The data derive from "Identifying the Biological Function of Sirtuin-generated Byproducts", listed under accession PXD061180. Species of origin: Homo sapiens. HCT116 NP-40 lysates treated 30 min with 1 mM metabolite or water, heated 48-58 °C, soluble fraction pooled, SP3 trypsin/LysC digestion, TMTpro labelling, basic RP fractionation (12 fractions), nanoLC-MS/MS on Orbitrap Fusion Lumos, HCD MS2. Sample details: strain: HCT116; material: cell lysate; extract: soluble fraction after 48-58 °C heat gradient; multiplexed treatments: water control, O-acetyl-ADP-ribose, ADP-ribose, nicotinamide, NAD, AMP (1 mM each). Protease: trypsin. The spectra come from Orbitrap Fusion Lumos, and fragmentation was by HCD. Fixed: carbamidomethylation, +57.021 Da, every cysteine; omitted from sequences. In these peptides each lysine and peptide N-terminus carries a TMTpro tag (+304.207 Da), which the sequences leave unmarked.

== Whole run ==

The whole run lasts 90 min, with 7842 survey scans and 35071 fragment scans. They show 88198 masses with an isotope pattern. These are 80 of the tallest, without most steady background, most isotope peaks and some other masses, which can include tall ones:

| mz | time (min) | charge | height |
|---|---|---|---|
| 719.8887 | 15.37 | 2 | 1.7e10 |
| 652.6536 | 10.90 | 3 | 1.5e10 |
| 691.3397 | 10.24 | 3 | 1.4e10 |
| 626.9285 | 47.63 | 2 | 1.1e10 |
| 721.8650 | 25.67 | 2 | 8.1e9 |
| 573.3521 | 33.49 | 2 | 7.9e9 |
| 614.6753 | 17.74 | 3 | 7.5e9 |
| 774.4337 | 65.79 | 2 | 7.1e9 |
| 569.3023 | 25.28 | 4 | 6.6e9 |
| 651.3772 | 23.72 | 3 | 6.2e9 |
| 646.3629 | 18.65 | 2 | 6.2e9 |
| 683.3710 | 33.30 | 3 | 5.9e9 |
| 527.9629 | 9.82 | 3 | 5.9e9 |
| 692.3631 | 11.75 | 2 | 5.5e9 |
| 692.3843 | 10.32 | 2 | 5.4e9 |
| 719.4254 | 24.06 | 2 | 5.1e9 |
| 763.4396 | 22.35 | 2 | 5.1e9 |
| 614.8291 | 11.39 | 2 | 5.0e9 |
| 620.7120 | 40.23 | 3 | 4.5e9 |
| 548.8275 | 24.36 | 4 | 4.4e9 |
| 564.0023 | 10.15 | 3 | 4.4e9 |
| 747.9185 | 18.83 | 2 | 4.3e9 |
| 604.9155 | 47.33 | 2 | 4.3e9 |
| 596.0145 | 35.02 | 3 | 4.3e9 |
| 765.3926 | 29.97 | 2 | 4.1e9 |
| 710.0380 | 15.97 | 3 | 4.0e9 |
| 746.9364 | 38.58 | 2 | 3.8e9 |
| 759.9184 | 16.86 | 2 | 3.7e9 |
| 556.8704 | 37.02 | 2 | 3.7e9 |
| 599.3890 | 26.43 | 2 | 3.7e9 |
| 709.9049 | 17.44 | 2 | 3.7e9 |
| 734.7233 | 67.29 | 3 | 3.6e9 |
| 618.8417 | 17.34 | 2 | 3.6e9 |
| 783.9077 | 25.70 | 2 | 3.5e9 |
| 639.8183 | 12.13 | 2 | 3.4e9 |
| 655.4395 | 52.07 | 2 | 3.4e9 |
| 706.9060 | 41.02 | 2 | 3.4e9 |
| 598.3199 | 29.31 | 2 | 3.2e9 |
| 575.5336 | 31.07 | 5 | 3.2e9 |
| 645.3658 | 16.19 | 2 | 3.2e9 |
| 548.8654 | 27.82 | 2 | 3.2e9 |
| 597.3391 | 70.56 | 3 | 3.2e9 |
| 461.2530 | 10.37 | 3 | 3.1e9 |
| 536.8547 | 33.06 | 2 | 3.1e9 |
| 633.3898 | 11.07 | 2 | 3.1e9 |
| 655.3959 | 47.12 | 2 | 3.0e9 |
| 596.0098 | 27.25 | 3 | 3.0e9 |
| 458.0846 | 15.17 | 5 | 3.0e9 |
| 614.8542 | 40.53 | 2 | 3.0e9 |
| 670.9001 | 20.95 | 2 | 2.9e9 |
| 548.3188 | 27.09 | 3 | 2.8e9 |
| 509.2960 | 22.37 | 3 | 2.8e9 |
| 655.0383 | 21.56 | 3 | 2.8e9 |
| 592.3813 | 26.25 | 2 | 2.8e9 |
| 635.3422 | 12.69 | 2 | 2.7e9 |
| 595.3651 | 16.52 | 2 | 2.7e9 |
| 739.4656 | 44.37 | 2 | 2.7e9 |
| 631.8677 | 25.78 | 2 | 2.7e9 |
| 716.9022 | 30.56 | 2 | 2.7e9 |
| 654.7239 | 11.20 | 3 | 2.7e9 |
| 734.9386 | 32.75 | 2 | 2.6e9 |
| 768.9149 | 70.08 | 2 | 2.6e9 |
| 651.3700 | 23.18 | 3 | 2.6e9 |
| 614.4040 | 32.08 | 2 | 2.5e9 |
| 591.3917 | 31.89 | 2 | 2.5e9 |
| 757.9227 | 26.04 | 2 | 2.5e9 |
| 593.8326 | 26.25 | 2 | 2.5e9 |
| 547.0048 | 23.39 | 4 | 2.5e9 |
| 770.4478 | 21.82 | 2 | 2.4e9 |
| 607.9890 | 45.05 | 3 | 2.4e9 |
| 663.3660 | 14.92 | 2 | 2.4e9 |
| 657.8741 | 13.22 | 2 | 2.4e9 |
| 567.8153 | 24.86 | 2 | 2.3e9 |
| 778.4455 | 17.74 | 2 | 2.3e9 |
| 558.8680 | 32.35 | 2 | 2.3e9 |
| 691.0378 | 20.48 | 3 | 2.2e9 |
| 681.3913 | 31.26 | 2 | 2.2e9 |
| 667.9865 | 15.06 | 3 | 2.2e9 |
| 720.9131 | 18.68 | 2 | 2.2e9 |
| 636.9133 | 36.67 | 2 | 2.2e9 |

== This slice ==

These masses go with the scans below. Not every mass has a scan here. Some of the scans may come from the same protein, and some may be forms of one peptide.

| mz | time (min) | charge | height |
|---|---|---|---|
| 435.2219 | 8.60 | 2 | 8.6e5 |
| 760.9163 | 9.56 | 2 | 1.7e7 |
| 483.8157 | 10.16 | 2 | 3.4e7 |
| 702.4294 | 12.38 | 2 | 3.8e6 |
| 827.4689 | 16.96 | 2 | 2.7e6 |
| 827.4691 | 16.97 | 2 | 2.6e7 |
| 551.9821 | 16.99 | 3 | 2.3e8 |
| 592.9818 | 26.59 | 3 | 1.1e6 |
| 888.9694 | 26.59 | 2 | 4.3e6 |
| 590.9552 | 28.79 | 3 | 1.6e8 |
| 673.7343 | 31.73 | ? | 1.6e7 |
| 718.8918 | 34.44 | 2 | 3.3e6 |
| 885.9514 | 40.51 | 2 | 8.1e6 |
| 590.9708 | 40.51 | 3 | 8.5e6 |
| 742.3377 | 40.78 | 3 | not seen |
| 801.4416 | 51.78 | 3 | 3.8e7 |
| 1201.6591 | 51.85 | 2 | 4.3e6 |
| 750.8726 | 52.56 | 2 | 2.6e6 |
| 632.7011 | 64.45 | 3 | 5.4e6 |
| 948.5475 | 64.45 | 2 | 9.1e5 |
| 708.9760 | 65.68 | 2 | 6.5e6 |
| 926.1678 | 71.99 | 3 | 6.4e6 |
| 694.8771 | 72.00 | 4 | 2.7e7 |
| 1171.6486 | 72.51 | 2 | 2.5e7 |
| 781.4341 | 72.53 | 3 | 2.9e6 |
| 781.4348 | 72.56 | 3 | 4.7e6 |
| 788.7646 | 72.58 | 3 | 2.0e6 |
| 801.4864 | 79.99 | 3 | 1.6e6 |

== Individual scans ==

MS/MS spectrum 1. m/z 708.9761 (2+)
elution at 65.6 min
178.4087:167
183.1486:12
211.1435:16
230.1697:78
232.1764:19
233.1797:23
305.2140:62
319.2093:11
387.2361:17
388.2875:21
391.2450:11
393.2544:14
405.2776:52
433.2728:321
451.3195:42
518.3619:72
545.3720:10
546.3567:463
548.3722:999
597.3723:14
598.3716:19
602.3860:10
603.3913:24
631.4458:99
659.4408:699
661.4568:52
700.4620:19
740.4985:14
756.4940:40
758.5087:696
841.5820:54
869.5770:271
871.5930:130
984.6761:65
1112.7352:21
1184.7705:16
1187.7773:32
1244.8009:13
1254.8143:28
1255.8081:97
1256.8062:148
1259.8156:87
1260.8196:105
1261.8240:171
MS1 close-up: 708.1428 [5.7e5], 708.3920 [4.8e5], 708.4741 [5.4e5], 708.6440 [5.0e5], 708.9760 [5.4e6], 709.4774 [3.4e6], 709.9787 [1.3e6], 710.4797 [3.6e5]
Shortlist:
* QLLPLPK | very likely
* QLLPIPK | long shot
Mass alone cannot separate the I and L versions.
What each peak is, taking the likeliest candidate: y1 451.3195; y2 548.3722; y3 661.4568; y4 758.5087; y5 871.5930; y6 984.6761; b1 433.2728; b2 546.3567; b3 659.4408; b4 756.4940; b5 869.5770; y4-H2O 740.4985; a1 405.2776; a2 518.3619; a3 631.4458; a5 841.5820; precursor-NH3++ 700.4620; int LP-CO 183.1486; int LP 211.1435; cleaved tag 305.2140

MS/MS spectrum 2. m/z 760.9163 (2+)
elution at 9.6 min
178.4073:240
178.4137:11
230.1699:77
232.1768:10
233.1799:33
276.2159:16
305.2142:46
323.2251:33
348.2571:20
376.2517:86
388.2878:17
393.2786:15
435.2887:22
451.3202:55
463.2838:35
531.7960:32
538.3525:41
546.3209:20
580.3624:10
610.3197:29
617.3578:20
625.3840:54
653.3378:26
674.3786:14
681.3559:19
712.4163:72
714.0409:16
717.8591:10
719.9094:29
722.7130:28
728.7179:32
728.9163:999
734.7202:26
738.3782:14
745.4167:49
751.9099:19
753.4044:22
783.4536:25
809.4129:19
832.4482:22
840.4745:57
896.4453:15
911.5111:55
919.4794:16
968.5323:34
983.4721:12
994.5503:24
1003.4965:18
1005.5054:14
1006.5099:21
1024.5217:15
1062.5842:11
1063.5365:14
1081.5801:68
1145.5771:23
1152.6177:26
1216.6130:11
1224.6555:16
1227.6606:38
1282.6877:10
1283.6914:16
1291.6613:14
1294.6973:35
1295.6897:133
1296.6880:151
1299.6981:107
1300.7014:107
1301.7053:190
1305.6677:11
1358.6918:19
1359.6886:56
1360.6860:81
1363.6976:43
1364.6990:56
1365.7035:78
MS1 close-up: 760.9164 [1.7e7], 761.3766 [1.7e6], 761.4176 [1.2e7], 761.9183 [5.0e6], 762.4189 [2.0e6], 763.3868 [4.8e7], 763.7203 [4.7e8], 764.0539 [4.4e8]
Shortlist:
* ASM(ox)AGASSSK | near certain
What each peak is: y1 451.3202; y2 538.3525; y3 625.3840; y4 712.4163; y5 783.4536; y6 840.4745; y7 911.5111; y9 1145.5771; b1 376.2517; b2 463.2838; b3 610.3197; b4 681.3559; b5 738.3782; b6 809.4129; b7 896.4453; b8 983.4721; y8-CH4SO 994.5503; y9-CH4SO 1081.5801; b3-CH4SO 546.3209; b4-CH4SO 617.3578; b5-CH4SO 674.3786; b6-CH4SO 745.4167; b7-CH4SO 832.4482; b8-CH4SO 919.4794; b9-CH4SO 1006.5099; a1 348.2571; a2 435.2887; precursor-CH4SO++ 728.9163; precursor-H2O++ 751.9099; cleaved tag 305.2142

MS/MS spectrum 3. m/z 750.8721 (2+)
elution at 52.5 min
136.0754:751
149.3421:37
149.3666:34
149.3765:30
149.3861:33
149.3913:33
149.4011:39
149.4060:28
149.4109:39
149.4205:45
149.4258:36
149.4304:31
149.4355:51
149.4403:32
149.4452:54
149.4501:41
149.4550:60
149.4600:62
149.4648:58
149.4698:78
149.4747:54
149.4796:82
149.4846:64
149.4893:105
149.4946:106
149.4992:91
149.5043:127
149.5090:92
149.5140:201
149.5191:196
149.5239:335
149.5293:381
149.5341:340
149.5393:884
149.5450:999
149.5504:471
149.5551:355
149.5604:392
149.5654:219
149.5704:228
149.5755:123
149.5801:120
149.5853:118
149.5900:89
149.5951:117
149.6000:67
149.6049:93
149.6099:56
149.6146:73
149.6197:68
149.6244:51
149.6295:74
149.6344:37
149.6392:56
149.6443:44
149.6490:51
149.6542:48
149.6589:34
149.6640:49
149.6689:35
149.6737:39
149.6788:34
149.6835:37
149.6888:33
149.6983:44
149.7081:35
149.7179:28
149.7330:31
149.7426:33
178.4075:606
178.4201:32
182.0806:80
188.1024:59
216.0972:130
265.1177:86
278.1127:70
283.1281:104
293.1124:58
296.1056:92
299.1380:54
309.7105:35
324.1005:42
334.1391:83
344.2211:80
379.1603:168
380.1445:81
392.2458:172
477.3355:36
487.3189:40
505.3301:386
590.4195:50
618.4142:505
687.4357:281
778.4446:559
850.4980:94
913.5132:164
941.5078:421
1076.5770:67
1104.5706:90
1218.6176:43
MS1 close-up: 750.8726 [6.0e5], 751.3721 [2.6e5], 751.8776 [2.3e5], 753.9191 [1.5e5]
Shortlist:
* SIICYYNTY | near certain
What each peak is: y1 182.0806; y2 283.1281; b1 392.2458; b2 505.3301; b3 618.4142; b4 778.4446; b5 941.5078; b6 1104.5706; b7 1218.6176; y2-H2O 265.1177; y3-H2O 379.1603; y3-NH3 380.1445; b2-H2O 487.3189; a2 477.3355; a3 590.4195; a5 913.5132; a6 1076.5770; imm Y 136.0754

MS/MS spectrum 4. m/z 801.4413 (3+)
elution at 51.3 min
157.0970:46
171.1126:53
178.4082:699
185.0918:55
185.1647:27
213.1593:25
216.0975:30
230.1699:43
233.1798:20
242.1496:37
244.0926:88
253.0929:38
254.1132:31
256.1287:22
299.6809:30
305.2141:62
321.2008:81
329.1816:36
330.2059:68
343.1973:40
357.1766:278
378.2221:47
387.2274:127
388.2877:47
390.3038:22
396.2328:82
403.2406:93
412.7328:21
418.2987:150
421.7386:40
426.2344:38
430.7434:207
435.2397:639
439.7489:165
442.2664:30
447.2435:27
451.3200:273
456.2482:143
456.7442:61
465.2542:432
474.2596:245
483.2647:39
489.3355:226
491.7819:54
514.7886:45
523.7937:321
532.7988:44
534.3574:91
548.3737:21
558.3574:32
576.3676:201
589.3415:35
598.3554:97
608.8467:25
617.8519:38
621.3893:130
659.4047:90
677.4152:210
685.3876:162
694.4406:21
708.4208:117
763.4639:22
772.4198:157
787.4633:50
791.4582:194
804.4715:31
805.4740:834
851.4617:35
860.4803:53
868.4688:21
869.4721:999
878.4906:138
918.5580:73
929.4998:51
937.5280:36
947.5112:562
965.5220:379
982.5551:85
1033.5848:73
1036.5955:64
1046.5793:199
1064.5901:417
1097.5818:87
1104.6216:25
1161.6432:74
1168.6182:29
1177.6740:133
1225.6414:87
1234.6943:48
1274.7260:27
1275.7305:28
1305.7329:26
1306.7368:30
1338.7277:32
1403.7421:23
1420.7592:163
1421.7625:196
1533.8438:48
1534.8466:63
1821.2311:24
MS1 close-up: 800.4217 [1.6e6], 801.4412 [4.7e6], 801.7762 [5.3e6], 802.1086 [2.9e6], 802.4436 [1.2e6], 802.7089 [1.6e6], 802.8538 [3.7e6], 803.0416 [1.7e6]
Shortlist:
* LASTNSSVLGADLPSSM(ox)K | near certain
What each peak is: y1 451.3200; y2 598.3554; y2++ 299.6809; y3 685.3876; y3++ 343.1973; y4 772.4198; y5 869.4721; y5++ 435.2397; y6 982.5551; y6++ 491.7819; y7 1097.5818; y8 1168.6182; y9 1225.6414; y10 1338.7277; b1 418.2987; b2 489.3355; b3 576.3676; b4 677.4152; b5 791.4582; b6 878.4906; b7 965.5220; b8 1064.5901; b9 1177.6740; b10 1234.6943; b11 1305.7329; b12 1420.7592; b13 1533.8438; y2-CH4SO 534.3574; y3-CH4SO 621.3893; y4-CH4SO 708.4208; y5-CH4SO 805.4740; y5-H2O 851.4617; y5-CH4SO++ 403.2406; y5-H2O++ 426.2344; y6-CH4SO 918.5580; y6-NH3++ 483.2647; y7-CH4SO 1033.5848; y8-CH4SO 1104.6216; y9-CH4SO 1161.6432; y10-CH4SO 1274.7260; b3-H2O 558.3574; b4-H2O 659.4047; b6-H2O 860.4803; b7-H2O 947.5112; b8-H2O 1046.5793; b12-NH3 1403.7421; a1 390.3038; a3 548.3737; a5 763.4639; a7 937.5280; a8 1036.5955; int PS-CO 157.0970; int LG 171.1126; int PS 185.0918; int VL-CO 185.1647; int VL 213.1593; int TN 216.0975; int LGA 242.1496; int GAD 244.0926; int LGAD 357.1766; cleaved tag 305.2141; y10-CH4SO 13C 1275.7305; b11 13C 1306.7368; b12 13C 1421.7625; b13 13C 1534.8466

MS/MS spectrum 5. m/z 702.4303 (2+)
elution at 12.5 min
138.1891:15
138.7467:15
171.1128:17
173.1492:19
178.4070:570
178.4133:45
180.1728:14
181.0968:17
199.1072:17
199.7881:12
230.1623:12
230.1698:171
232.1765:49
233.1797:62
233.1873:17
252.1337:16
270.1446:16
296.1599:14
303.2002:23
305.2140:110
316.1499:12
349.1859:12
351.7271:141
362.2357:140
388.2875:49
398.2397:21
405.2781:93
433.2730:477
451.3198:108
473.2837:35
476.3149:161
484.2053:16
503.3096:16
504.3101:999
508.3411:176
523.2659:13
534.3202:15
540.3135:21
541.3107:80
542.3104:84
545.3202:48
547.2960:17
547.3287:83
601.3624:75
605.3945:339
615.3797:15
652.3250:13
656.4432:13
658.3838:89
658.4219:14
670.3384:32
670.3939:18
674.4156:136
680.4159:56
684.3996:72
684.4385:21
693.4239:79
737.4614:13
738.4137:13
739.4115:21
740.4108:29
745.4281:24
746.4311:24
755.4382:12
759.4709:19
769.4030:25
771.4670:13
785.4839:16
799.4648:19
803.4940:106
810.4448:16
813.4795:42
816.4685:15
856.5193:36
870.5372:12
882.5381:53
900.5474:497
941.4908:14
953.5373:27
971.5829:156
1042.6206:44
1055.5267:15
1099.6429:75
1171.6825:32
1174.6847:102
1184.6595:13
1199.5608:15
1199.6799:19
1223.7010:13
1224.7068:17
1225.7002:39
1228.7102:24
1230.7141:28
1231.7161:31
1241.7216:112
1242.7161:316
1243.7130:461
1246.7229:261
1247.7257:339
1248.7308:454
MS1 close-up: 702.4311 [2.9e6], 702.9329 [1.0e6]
Shortlist:
* GAAPTPPGK | near certain
What each peak is: y1 451.3198; y2 508.3411; y3 605.3945; y4++ 351.7271; y5 803.4940; y6 900.5474; y7 971.5829; y8 1042.6206; b1 362.2357; b2 433.2730; b3 504.3101; b4 601.3624; b6 799.4648; b8 953.5373; y4-H2O 684.4385; y5-H2O 785.4839; y6-H2O 882.5381; b5-H2O 684.3996; a2 405.2781; a3 476.3149; a6 771.4670; precursor-H2O++ 693.4239; int PT-CO 171.1128; int PT-H2O 181.0968; int PT 199.1072; int PPG 252.1337; int APT 270.1446; int PTP 296.1599; cleaved tag 305.2140

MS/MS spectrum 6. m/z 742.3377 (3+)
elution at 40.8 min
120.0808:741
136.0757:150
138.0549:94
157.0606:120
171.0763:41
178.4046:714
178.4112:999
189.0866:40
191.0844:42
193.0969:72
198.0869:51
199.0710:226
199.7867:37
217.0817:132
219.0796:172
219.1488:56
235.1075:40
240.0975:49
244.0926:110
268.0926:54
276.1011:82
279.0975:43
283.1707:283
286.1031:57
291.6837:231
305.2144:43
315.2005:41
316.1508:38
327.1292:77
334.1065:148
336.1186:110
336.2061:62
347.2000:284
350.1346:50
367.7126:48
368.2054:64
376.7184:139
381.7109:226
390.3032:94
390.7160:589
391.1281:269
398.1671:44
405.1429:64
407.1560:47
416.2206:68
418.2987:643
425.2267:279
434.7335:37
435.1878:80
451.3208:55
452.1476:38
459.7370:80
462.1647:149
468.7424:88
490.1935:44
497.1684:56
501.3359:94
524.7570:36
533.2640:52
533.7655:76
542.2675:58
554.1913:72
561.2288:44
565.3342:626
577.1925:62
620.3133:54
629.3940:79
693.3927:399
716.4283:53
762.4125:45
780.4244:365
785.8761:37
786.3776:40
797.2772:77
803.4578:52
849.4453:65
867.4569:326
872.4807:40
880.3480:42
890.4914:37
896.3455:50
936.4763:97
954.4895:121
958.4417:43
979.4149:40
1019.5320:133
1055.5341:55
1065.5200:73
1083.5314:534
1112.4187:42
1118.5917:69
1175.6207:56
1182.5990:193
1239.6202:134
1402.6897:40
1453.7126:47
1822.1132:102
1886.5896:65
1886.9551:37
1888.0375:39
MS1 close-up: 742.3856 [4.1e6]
Shortlist: unidentified

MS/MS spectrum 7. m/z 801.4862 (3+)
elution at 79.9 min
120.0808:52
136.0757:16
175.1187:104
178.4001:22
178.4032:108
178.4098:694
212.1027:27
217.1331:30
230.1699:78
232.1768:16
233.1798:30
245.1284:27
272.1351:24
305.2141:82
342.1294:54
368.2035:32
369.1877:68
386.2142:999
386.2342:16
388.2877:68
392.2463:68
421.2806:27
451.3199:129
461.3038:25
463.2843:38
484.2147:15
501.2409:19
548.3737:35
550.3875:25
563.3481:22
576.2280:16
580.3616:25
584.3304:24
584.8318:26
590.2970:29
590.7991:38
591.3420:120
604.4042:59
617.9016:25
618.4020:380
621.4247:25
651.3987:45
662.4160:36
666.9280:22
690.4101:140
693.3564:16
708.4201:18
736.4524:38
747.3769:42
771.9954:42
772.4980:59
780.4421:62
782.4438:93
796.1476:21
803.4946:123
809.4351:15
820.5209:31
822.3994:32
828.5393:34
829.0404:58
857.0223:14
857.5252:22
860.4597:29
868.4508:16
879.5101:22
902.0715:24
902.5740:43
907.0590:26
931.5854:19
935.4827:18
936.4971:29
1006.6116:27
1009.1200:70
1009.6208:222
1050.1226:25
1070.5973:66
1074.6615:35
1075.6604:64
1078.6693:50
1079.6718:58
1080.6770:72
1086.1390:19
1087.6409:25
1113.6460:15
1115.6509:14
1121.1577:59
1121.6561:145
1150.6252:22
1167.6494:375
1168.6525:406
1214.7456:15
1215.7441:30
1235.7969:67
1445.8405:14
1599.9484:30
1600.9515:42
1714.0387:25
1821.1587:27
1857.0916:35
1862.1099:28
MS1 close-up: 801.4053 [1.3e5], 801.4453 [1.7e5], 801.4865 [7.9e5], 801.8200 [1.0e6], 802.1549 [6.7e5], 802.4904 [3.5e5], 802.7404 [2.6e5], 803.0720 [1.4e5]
Shortlist:
* SAQVIKPPLIFVDPNR | near certain
What each peak is: y1 175.1187; y3 386.2142; y4 501.2409; y6 747.3769; y7 860.4597; y9 1070.5973; y10 1167.6494; y10++ 584.3304; y11 1599.9484; y12++ 857.0223; b1 392.2463; b2 463.2843; b3 591.3420; b4 690.4101; b5 803.4946; b6 1235.7969; b6++ 618.4020; b7++ 666.9280; b9++ 771.9954; b10++ 828.5393; b11++ 902.0715; b13++ 1009.1200; y2-NH3 272.1351; y3-H2O 368.2035; y3-NH3 369.1877; y4-NH3 484.2147; y10-NH3 1150.6252; a3 563.3481; a4 662.4160; int PN 212.1027; int PPLI 421.2806; imm F 120.0808; cleaved tag 305.2141; y10++ 13C 584.8318; b9++ 13C 772.4980; b10++ 13C 829.0404; y12++ 13C 857.5252; b11++ 13C 902.5740; y10 13C 1168.6525; y11 13C 1600.9515

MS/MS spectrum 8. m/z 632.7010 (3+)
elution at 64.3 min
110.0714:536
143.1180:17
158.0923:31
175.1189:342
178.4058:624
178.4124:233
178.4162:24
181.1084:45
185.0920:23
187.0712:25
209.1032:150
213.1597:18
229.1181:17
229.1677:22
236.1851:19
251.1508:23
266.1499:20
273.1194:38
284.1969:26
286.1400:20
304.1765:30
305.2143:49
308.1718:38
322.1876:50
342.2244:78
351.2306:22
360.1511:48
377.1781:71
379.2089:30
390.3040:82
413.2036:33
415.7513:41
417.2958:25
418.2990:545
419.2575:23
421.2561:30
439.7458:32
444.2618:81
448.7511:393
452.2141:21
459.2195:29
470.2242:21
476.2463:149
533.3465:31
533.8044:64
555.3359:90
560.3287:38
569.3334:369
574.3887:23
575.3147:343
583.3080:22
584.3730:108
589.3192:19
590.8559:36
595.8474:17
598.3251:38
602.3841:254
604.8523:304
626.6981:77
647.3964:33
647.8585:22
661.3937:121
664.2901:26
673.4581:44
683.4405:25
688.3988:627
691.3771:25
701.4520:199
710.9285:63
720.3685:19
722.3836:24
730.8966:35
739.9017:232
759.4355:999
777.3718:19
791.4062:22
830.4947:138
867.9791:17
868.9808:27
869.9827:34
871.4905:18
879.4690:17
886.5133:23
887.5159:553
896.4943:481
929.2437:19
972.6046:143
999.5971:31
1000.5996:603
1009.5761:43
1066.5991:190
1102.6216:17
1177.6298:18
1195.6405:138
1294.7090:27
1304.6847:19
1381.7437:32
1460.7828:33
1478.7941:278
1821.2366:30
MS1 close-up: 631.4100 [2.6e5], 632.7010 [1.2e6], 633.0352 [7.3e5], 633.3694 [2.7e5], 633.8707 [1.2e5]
Shortlist:
* LPSVEGLHAIVVSDR | near certain
What each peak is: y1 175.1189; y3 377.1781; y4 476.2463; y5 575.3147; y6 688.3988; y7 759.4355; y8 896.4943; y8++ 448.7511; y9 1009.5761; y10 1066.5991; y10++ 533.8044; y11 1195.6405; y11++ 598.3251; y12 1294.7090; y12++ 647.8585; y13 1381.7437; y13++ 691.3771; y14 1478.7941; y14++ 739.9017; b1 418.2990; b3 602.3841; b4 701.4520; b5 830.4947; b6 887.5159; b7 1000.5996; b8++ 569.3334; b9++ 604.8523; b10++ 661.3937; b11++ 710.9285; y1-NH3 158.0923; y2-NH3 273.1194; y3-NH3 360.1511; y4-NH3 459.2195; y8-NH3 879.4690; y8-H2O++ 439.7458; y11-H2O 1177.6298; y11-H2O++ 589.3192; y14-H2O 1460.7828; y14-H2O++ 730.8966; b3-H2O 584.3730; b4-H2O 683.4405; b8-H2O++ 560.3287; b9-H2O++ 595.8474; a1 390.3040; a3 574.3887; a4 673.4581; a7 972.6046; precursor-H2O+++ 626.6981; int HA-CO 181.1084; int PS 185.0920; int EG 187.0712; int HA 209.1032; int IV 213.1597; int VE 229.1181; int LH 251.1508; int AIV 284.1969; int VEG 286.1400; int GLH 308.1718; int LHA 322.1876; int GLHA 379.2089; int PSVE 413.2036; int HAIV 421.2561; int PSVEG 470.2242; int PSVEGL 583.3080; imm H 110.0714; cleaved tag 305.2143

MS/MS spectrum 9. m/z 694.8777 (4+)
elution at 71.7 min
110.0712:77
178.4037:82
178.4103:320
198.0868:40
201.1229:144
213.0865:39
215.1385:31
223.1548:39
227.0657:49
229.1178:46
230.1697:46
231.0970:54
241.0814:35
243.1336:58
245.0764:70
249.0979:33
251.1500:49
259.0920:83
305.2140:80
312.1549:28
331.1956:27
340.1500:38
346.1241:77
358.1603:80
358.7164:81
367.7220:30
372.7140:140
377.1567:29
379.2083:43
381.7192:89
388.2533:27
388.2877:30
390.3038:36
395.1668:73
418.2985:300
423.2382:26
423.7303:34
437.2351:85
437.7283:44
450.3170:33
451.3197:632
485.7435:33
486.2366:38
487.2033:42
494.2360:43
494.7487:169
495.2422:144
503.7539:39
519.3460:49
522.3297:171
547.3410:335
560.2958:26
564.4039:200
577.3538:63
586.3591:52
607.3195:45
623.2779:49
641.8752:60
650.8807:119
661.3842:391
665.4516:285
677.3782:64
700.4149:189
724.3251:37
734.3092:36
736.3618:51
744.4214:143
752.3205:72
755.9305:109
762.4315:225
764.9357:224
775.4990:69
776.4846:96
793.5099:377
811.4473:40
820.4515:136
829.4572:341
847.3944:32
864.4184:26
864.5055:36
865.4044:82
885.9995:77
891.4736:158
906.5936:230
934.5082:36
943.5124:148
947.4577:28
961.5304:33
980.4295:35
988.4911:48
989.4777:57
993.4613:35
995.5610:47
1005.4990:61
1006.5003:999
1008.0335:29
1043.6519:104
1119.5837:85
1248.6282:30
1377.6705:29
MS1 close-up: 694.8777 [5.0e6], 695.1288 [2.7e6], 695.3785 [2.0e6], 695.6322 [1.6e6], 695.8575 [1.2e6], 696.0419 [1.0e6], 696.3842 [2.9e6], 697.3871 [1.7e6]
Shortlist:
* LENTEDIEEVEQHIQTIK | near certain
What each peak is: y1 451.3197; y2 564.4039; y3 665.4516; y4 793.5099; y5 906.5936; y6 1043.6519; y6++ 522.3297; y7++ 586.3591; y8++ 650.8807; y9++ 700.4149; y10++ 764.9357; y11++ 829.4572; y12++ 885.9995; y13++ 943.5124; y14++ 1008.0335; b1 418.2985; b2 547.3410; b3 661.3842; b4 762.4315; b5 891.4736; b6 1006.5003; b7 1119.5837; b8 1248.6282; b9 1377.6705; y4-H2O 775.4990; y4-NH3 776.4846; y4-H2O++ 388.2533; y7-H2O++ 577.3538; y8-H2O++ 641.8752; y10-H2O++ 755.9305; y11-H2O++ 820.4515; y13-H2O++ 934.5082; b4-H2O 744.4214; b6-H2O 988.4911; b6-NH3 989.4777; a1 390.3038; a2 519.3460; int DI-CO 201.1229; int TE-H2O 213.0865; int TI 215.1385; int HI-CO 223.1548; int ED-H2O 227.0657; int DI 229.1178; int TE 231.0970; int EE-H2O 241.0814; int IE 243.1336; int ED 245.0764; int HI 251.1500; int EE 259.0920; int EDI-H2O 340.1500; int TED 346.1241; int EDI 358.1603; int EQH-H2O 377.1567; int QHI 379.2083; int EQH 395.1668; int EDIE 487.2033; int VEQH 494.2360; imm H 110.0712; cleaved tag 305.2140

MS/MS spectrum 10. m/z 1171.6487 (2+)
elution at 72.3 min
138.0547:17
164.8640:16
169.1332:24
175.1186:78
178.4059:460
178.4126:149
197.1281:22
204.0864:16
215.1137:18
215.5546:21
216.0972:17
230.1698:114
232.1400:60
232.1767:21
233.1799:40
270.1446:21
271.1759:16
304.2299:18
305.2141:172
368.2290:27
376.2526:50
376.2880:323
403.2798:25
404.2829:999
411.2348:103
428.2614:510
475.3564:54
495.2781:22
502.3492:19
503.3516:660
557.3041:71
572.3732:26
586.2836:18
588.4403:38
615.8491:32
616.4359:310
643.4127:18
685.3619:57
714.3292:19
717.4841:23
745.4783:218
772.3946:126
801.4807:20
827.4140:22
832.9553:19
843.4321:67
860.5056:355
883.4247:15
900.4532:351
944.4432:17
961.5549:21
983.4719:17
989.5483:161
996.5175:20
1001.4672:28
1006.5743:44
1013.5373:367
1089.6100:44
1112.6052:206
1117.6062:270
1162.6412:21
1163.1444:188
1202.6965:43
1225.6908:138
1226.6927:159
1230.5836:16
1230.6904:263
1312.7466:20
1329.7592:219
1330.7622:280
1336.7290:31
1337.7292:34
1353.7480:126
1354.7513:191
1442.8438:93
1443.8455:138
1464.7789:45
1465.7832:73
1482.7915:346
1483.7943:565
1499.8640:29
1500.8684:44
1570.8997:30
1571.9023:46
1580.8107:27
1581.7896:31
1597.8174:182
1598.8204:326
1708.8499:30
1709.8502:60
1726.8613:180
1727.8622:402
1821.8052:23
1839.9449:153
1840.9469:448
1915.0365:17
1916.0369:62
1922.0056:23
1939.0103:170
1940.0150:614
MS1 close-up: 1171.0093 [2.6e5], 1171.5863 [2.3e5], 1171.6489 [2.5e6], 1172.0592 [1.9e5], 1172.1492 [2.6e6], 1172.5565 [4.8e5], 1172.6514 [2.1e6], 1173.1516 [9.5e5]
Shortlist:
* VVIEDEQLVLGASQEPVGR | near certain
What each peak is: y1 175.1186; y2 232.1400; y4 428.2614; y5 557.3041; y6 685.3619; y7 772.3946; y8 843.4321; y9 900.4532; y10 1013.5373; y11 1112.6052; y12 1225.6908; y13 1353.7480; y14 1482.7915; y15 1597.8174; y16 1726.8613; y17 1839.9449; y18 1939.0103; b1 404.2829; b2 503.3516; b3 616.4359; b4 745.4783; b5 860.5056; b6 989.5483; b7 1117.6062; b8 1230.6904; b9 1329.7592; b10 1442.8438; b11 1499.8640; b12 1570.8997; b15 1915.0365; y2-NH3 215.1137; y4-NH3 411.2348; y9-NH3 883.4247; y10-NH3 996.5175; y13-NH3 1336.7290; y14-H2O 1464.7789; y16-H2O 1708.8499; a1 376.2880; a2 475.3564; a3 588.4403; a4 717.4841; a6 961.5549; a7 1089.6100; a8 1202.6965; precursor-H2O++ 1162.6412; precursor-NH3++ 1163.1444; int PV-CO 169.1332; int PV 197.1281; int SQ 216.0972; cleaved tag 305.2141; y12 13C 1226.6927; b9 13C 1330.7622; y13-NH3 13C 1337.7292; y13 13C 1354.7513; b10 13C 1443.8455; y14-H2O 13C 1465.7832; y14 13C 1483.7943; b11 13C 1500.8684; b12 13C 1571.9023; y15 13C 1598.8204; y16-H2O 13C 1709.8502

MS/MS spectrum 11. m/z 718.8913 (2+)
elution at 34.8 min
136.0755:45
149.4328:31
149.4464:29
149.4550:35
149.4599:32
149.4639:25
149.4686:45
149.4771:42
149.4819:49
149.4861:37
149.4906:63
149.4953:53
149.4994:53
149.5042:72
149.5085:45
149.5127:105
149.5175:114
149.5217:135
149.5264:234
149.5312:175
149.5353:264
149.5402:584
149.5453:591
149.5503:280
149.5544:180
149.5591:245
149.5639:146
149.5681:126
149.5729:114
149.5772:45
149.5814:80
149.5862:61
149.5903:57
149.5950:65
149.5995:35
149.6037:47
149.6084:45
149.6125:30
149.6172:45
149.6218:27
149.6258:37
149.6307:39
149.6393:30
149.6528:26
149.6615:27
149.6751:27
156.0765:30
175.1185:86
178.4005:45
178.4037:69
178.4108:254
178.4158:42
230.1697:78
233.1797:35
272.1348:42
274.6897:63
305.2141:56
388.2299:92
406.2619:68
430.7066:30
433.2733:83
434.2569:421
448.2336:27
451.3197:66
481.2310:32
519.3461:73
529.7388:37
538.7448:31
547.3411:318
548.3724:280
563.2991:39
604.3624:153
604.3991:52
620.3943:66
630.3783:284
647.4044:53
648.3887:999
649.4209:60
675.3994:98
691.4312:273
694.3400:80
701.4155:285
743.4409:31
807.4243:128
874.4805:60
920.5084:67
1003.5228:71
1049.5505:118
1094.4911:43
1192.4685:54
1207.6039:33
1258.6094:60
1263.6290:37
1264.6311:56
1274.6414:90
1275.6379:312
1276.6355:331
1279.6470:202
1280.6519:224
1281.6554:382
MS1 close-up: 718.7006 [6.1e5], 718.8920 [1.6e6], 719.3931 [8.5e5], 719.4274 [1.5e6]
Shortlist:
* EEMLLEVNR | very likely
What each peak is: y1 175.1185; y3 388.2299; y6 743.4409; y7 874.4805; y8 1003.5228; b1 434.2569; b2 563.2991; b3 694.3400; b4 807.4243; b5 920.5084; b6 1049.5505; y2-NH3 272.1348; a1 406.2619; cleaved tag 305.2141

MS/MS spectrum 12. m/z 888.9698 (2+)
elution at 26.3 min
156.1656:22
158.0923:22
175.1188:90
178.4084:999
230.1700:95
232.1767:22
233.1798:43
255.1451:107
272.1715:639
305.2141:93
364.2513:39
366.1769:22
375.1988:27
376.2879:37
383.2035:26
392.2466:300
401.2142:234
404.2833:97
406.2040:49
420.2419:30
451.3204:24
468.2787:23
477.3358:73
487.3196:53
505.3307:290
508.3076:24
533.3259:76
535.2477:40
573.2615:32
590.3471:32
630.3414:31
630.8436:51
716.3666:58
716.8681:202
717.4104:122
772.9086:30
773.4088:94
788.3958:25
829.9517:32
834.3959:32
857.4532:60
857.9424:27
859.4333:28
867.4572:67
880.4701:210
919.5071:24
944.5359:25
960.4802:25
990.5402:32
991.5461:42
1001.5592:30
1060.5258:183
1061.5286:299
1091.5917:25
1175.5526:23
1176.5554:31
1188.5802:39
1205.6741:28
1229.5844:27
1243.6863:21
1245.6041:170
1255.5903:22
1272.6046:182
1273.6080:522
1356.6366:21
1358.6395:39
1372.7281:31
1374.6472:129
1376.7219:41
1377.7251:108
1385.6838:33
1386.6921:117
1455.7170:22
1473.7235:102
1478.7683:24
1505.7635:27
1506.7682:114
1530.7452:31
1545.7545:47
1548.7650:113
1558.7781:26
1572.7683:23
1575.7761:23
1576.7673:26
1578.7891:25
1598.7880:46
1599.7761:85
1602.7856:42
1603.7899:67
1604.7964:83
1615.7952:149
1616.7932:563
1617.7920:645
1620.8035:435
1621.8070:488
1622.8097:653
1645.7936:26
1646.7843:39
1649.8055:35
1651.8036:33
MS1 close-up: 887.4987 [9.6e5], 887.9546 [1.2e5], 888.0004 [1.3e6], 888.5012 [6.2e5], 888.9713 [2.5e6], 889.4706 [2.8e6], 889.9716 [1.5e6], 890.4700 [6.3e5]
Shortlist:
* SLPDTTATLGDEPR | near certain
What each peak is: y1 175.1188; y2 272.1715; y3 401.2142; y5 573.2615; y10 1060.5258; y11 1175.5526; y12 1272.6046; y13 1385.6838; b1 392.2466; b2 505.3307; b4 717.4104; b6 919.5071; b7 990.5402; b8 1091.5917; b11 1376.7219; b12 1505.7635; y1-NH3 158.0923; y2-NH3 255.1451; y3-H2O 383.2035; y12-NH3 1255.5903; b2-H2O 487.3196; b10-H2O 1243.6863; a1 364.2513; a2 477.3358; cleaved tag 305.2141; y11 13C 1176.5554

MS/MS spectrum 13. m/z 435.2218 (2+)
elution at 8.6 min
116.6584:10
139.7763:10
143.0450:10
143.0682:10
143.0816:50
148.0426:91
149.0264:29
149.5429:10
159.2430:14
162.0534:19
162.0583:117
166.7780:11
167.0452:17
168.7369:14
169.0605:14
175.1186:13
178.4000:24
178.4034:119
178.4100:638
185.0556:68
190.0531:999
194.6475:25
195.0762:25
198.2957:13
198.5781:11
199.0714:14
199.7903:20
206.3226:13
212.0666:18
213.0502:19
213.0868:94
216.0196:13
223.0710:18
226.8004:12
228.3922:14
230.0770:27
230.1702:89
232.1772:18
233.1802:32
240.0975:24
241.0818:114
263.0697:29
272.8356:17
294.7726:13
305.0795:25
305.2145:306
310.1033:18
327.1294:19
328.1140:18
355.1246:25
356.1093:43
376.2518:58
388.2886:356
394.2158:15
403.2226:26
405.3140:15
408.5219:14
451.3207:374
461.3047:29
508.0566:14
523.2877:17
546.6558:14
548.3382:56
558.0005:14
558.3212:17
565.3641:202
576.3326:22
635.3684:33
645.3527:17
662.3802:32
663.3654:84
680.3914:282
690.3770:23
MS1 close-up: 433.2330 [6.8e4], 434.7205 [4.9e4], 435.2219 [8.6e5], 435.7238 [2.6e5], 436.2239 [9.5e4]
Shortlist: unidentified

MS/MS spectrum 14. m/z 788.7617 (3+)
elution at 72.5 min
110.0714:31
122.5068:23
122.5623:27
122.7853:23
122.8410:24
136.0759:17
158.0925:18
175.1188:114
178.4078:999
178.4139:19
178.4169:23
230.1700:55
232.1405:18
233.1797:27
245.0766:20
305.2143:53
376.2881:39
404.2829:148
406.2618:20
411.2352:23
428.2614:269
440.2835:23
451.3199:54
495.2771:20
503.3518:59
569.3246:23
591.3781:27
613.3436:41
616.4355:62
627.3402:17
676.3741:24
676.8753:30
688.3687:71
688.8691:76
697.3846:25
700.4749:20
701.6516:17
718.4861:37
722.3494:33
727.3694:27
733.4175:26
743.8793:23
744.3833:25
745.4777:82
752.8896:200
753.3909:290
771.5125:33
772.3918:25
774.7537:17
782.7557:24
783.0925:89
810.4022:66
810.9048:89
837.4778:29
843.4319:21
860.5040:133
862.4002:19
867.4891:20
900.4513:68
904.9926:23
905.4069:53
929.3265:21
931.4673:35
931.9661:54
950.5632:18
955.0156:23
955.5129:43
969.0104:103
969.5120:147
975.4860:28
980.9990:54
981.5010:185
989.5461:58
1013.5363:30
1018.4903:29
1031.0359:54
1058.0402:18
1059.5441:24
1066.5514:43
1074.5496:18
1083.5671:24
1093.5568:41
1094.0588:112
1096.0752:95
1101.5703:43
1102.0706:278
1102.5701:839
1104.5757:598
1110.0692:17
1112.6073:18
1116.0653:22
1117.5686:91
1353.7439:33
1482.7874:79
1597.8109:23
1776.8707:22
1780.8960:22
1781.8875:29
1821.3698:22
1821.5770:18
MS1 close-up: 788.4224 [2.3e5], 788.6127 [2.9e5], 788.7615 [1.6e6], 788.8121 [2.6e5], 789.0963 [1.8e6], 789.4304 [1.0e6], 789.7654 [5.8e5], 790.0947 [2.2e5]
Relative to scan 10, this peptide measures about 21.98 Da heavier. Recurring here: scan 10's y2, y4, y7, y8, y9, y10, y11 and y13.
Shortlist:
* VVIEDEQLVLGASQEPVGR and a sodium ion in place of a proton (+21.982 Da), position not fixed by the fragments | very likely
What each peak is: y1 175.1188; y2 232.1405; y4 428.2614; y7 772.3918; y8 843.4319; y9 900.4513; y10 1013.5363; y11 1112.6073; y12++ 613.3436; y13 1353.7439; y14++ 752.8896; y15++ 810.4022; y17++ 931.4673; y18++ 980.9990; b1 404.2829; b2 503.3518; b3 616.4355; b4 745.4777; b5 860.5040; y1-NH3 158.0925; y4-NH3 411.2352; y14-H2O++ 743.8793; y14-NH3++ 744.3833; a1 376.2881; precursor-H2O+++ 782.7557; precursor-NH3+++ 783.0925; cleaved tag 305.2143; y14++ 13C 753.3909; y15++ 13C 810.9048; y17++ 13C 931.9661

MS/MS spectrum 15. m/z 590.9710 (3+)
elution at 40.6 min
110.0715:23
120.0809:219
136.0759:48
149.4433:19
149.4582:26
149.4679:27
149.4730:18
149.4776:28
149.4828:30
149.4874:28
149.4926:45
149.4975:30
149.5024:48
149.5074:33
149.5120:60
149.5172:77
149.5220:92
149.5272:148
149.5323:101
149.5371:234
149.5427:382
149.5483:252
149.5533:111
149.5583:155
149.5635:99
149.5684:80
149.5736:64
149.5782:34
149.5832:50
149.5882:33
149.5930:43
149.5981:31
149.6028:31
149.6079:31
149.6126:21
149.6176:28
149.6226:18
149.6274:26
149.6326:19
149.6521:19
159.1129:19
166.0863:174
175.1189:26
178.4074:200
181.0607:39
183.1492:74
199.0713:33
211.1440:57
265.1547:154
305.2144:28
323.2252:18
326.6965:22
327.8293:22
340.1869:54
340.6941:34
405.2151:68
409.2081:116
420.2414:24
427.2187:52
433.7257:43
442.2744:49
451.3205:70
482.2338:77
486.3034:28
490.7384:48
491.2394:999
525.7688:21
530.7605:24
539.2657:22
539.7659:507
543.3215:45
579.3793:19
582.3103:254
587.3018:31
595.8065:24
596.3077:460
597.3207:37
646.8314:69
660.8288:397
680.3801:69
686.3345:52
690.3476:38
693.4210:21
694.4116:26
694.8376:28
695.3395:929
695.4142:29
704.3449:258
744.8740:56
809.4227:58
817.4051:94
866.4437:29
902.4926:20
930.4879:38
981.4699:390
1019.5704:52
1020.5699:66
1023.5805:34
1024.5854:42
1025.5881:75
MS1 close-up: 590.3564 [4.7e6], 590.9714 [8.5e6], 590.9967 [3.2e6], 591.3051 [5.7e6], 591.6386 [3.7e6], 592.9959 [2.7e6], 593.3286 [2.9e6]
Shortlist:
* HTHEGDPLESVVF | near certain
What each peak is: y1 166.0863; y2 265.1547; b1 442.2744; b2 543.3215; b3 680.3801; b3++ 340.6941; b4 809.4227; b4++ 405.2151; b5 866.4437; b5++ 433.7257; b6 981.4699; b6++ 491.2394; b7++ 539.7659; b8++ 596.3077; b9++ 660.8288; b10++ 704.3449; b6-H2O++ 482.2338; b7-H2O++ 530.7605; b8-H2O++ 587.3018; b10-H2O++ 695.3395; b11-H2O++ 744.8740; int PL-CO 183.1492; int PL 211.1440; int PLE 340.1869; int PLES 427.2187; imm H 110.0715; imm F 120.0809; cleaved tag 305.2144

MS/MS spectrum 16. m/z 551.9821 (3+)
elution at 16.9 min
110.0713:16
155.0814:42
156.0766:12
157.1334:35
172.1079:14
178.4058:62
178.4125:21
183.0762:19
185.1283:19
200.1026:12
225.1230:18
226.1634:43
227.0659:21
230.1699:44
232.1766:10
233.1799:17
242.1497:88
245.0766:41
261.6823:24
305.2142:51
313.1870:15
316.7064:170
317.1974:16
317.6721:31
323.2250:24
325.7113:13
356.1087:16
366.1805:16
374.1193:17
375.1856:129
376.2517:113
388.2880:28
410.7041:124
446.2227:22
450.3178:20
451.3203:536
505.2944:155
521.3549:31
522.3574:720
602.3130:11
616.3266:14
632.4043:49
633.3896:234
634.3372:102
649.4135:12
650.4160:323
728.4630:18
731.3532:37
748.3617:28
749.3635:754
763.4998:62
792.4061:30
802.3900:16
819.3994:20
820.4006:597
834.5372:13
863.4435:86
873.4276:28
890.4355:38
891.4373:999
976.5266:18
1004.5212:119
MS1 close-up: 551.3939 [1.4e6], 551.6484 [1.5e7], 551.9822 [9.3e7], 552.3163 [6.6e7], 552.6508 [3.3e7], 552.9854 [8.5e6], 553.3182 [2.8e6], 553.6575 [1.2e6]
Shortlist:
* AEEDAALQAK | near certain
What each peak is: y1 451.3203; y1++ 226.1634; y2 522.3574; y2++ 261.6823; y3 650.4160; y3++ 325.7113; y4 763.4998; y5 834.5372; b1 376.2517; b2 505.2944; b3 634.3372; b4 749.3635; b5 820.4006; b6 891.4373; b7 1004.5212; y3-H2O 632.4043; y3-NH3 633.3896; y3-NH3++ 317.1974; b3-H2O 616.3266; b4-H2O 731.3532; b5-H2O 802.3900; b6-H2O 873.4276; a5 792.4061; a6 863.4435; a7 976.5266; int AL-CO 157.1334; int QA-CO 172.1079; int AL 185.1283; int QA 200.1026; int ED-H2O 227.0659; int LQ 242.1497; int ED 245.0766; int ALQ 313.1870; int EED-H2O 356.1087; int EED 374.1193; cleaved tag 305.2142

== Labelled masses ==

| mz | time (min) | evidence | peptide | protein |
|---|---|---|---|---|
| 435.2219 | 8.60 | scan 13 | unassigned | - |
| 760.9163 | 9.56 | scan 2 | ASM(ox)AGASSSK | TCOF1 |
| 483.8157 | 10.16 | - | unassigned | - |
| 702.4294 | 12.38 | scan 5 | GAAPTPPGK | TCOF1 |
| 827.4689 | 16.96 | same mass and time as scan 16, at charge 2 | AEEDAALQAK | TCOF1 |
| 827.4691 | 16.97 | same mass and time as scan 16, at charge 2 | AEEDAALQAK | TCOF1 |
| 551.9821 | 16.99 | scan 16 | AEEDAALQAK | TCOF1 |
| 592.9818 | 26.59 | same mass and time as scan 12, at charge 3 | SLPDTTATLGDEPR | CHKA |
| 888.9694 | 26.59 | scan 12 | SLPDTTATLGDEPR | CHKA |
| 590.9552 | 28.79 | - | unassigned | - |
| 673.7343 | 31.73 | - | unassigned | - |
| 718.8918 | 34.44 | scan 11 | EEMLLEVNR | CHKA |
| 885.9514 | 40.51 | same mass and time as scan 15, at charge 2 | HTHEGDPLESVVF | TWF2 |
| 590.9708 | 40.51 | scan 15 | HTHEGDPLESVVF | TWF2 |
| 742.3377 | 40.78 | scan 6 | unassigned | - |
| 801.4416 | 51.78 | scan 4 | LASTNSSVLGADLPSSM(ox)K | TCOF1 |
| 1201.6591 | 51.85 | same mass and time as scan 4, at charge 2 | LASTNSSVLGADLPSSM(ox)K | TCOF1 |
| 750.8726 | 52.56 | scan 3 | SIICYYNTY | LAMTOR3 |
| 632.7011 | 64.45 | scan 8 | LPSVEGLHAIVVSDR | LAMTOR3 |
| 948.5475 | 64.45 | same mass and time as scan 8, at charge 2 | LPSVEGLHAIVVSDR | LAMTOR3 |
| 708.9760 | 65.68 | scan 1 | QLLPLPK | MED12 (or a close relative) |
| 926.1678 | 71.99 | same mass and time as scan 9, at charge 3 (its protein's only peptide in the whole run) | LENTEDIEEVEQHIQTIK | LMBRD1 (rests on one peptide) |
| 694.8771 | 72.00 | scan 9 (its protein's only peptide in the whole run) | LENTEDIEEVEQHIQTIK | LMBRD1 (rests on one peptide) |
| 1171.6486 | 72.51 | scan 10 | VVIEDEQLVLGASQEPVGR | TWF2 |
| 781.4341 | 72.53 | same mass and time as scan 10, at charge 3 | VVIEDEQLVLGASQEPVGR | TWF2 |
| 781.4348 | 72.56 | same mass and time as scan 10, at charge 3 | VVIEDEQLVLGASQEPVGR | TWF2 |
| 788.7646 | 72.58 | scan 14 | VVIEDEQLVLGASQEPVGR, carrying a sodium ion in place of a proton (+21.982 Da) at an undetermined site | TWF2 |
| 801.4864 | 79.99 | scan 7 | SAQVIKPPLIFVDPNR | TCOF1 |

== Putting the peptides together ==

- Scans 2, 4, 5, 7 and 16: 5 peptides of Treacle protein (TCOF1, Q13428). These scans cover residues 65-74, 105-122, 910-918, 951-966 and 1035-1044 of its 1488 residues.
- Scans 3 and 8: 2 peptides of Ragulator complex protein LAMTOR3 (LAMTOR3, Q9UHA4). These scans cover residues 13-27 and 70-78 of its 124 residues.
- Scans 10, 14 and 15: 2 peptides of Twinfilin-2 (TWF2, Q6IBS0). These scans cover residues 30-48 and 243-255 of its 349 residues.
- Scans 11 and 12: 2 peptides of Choline kinase alpha (CHKA, P35790). These scans cover residues 128-141 and 403-411 of its 457 residues.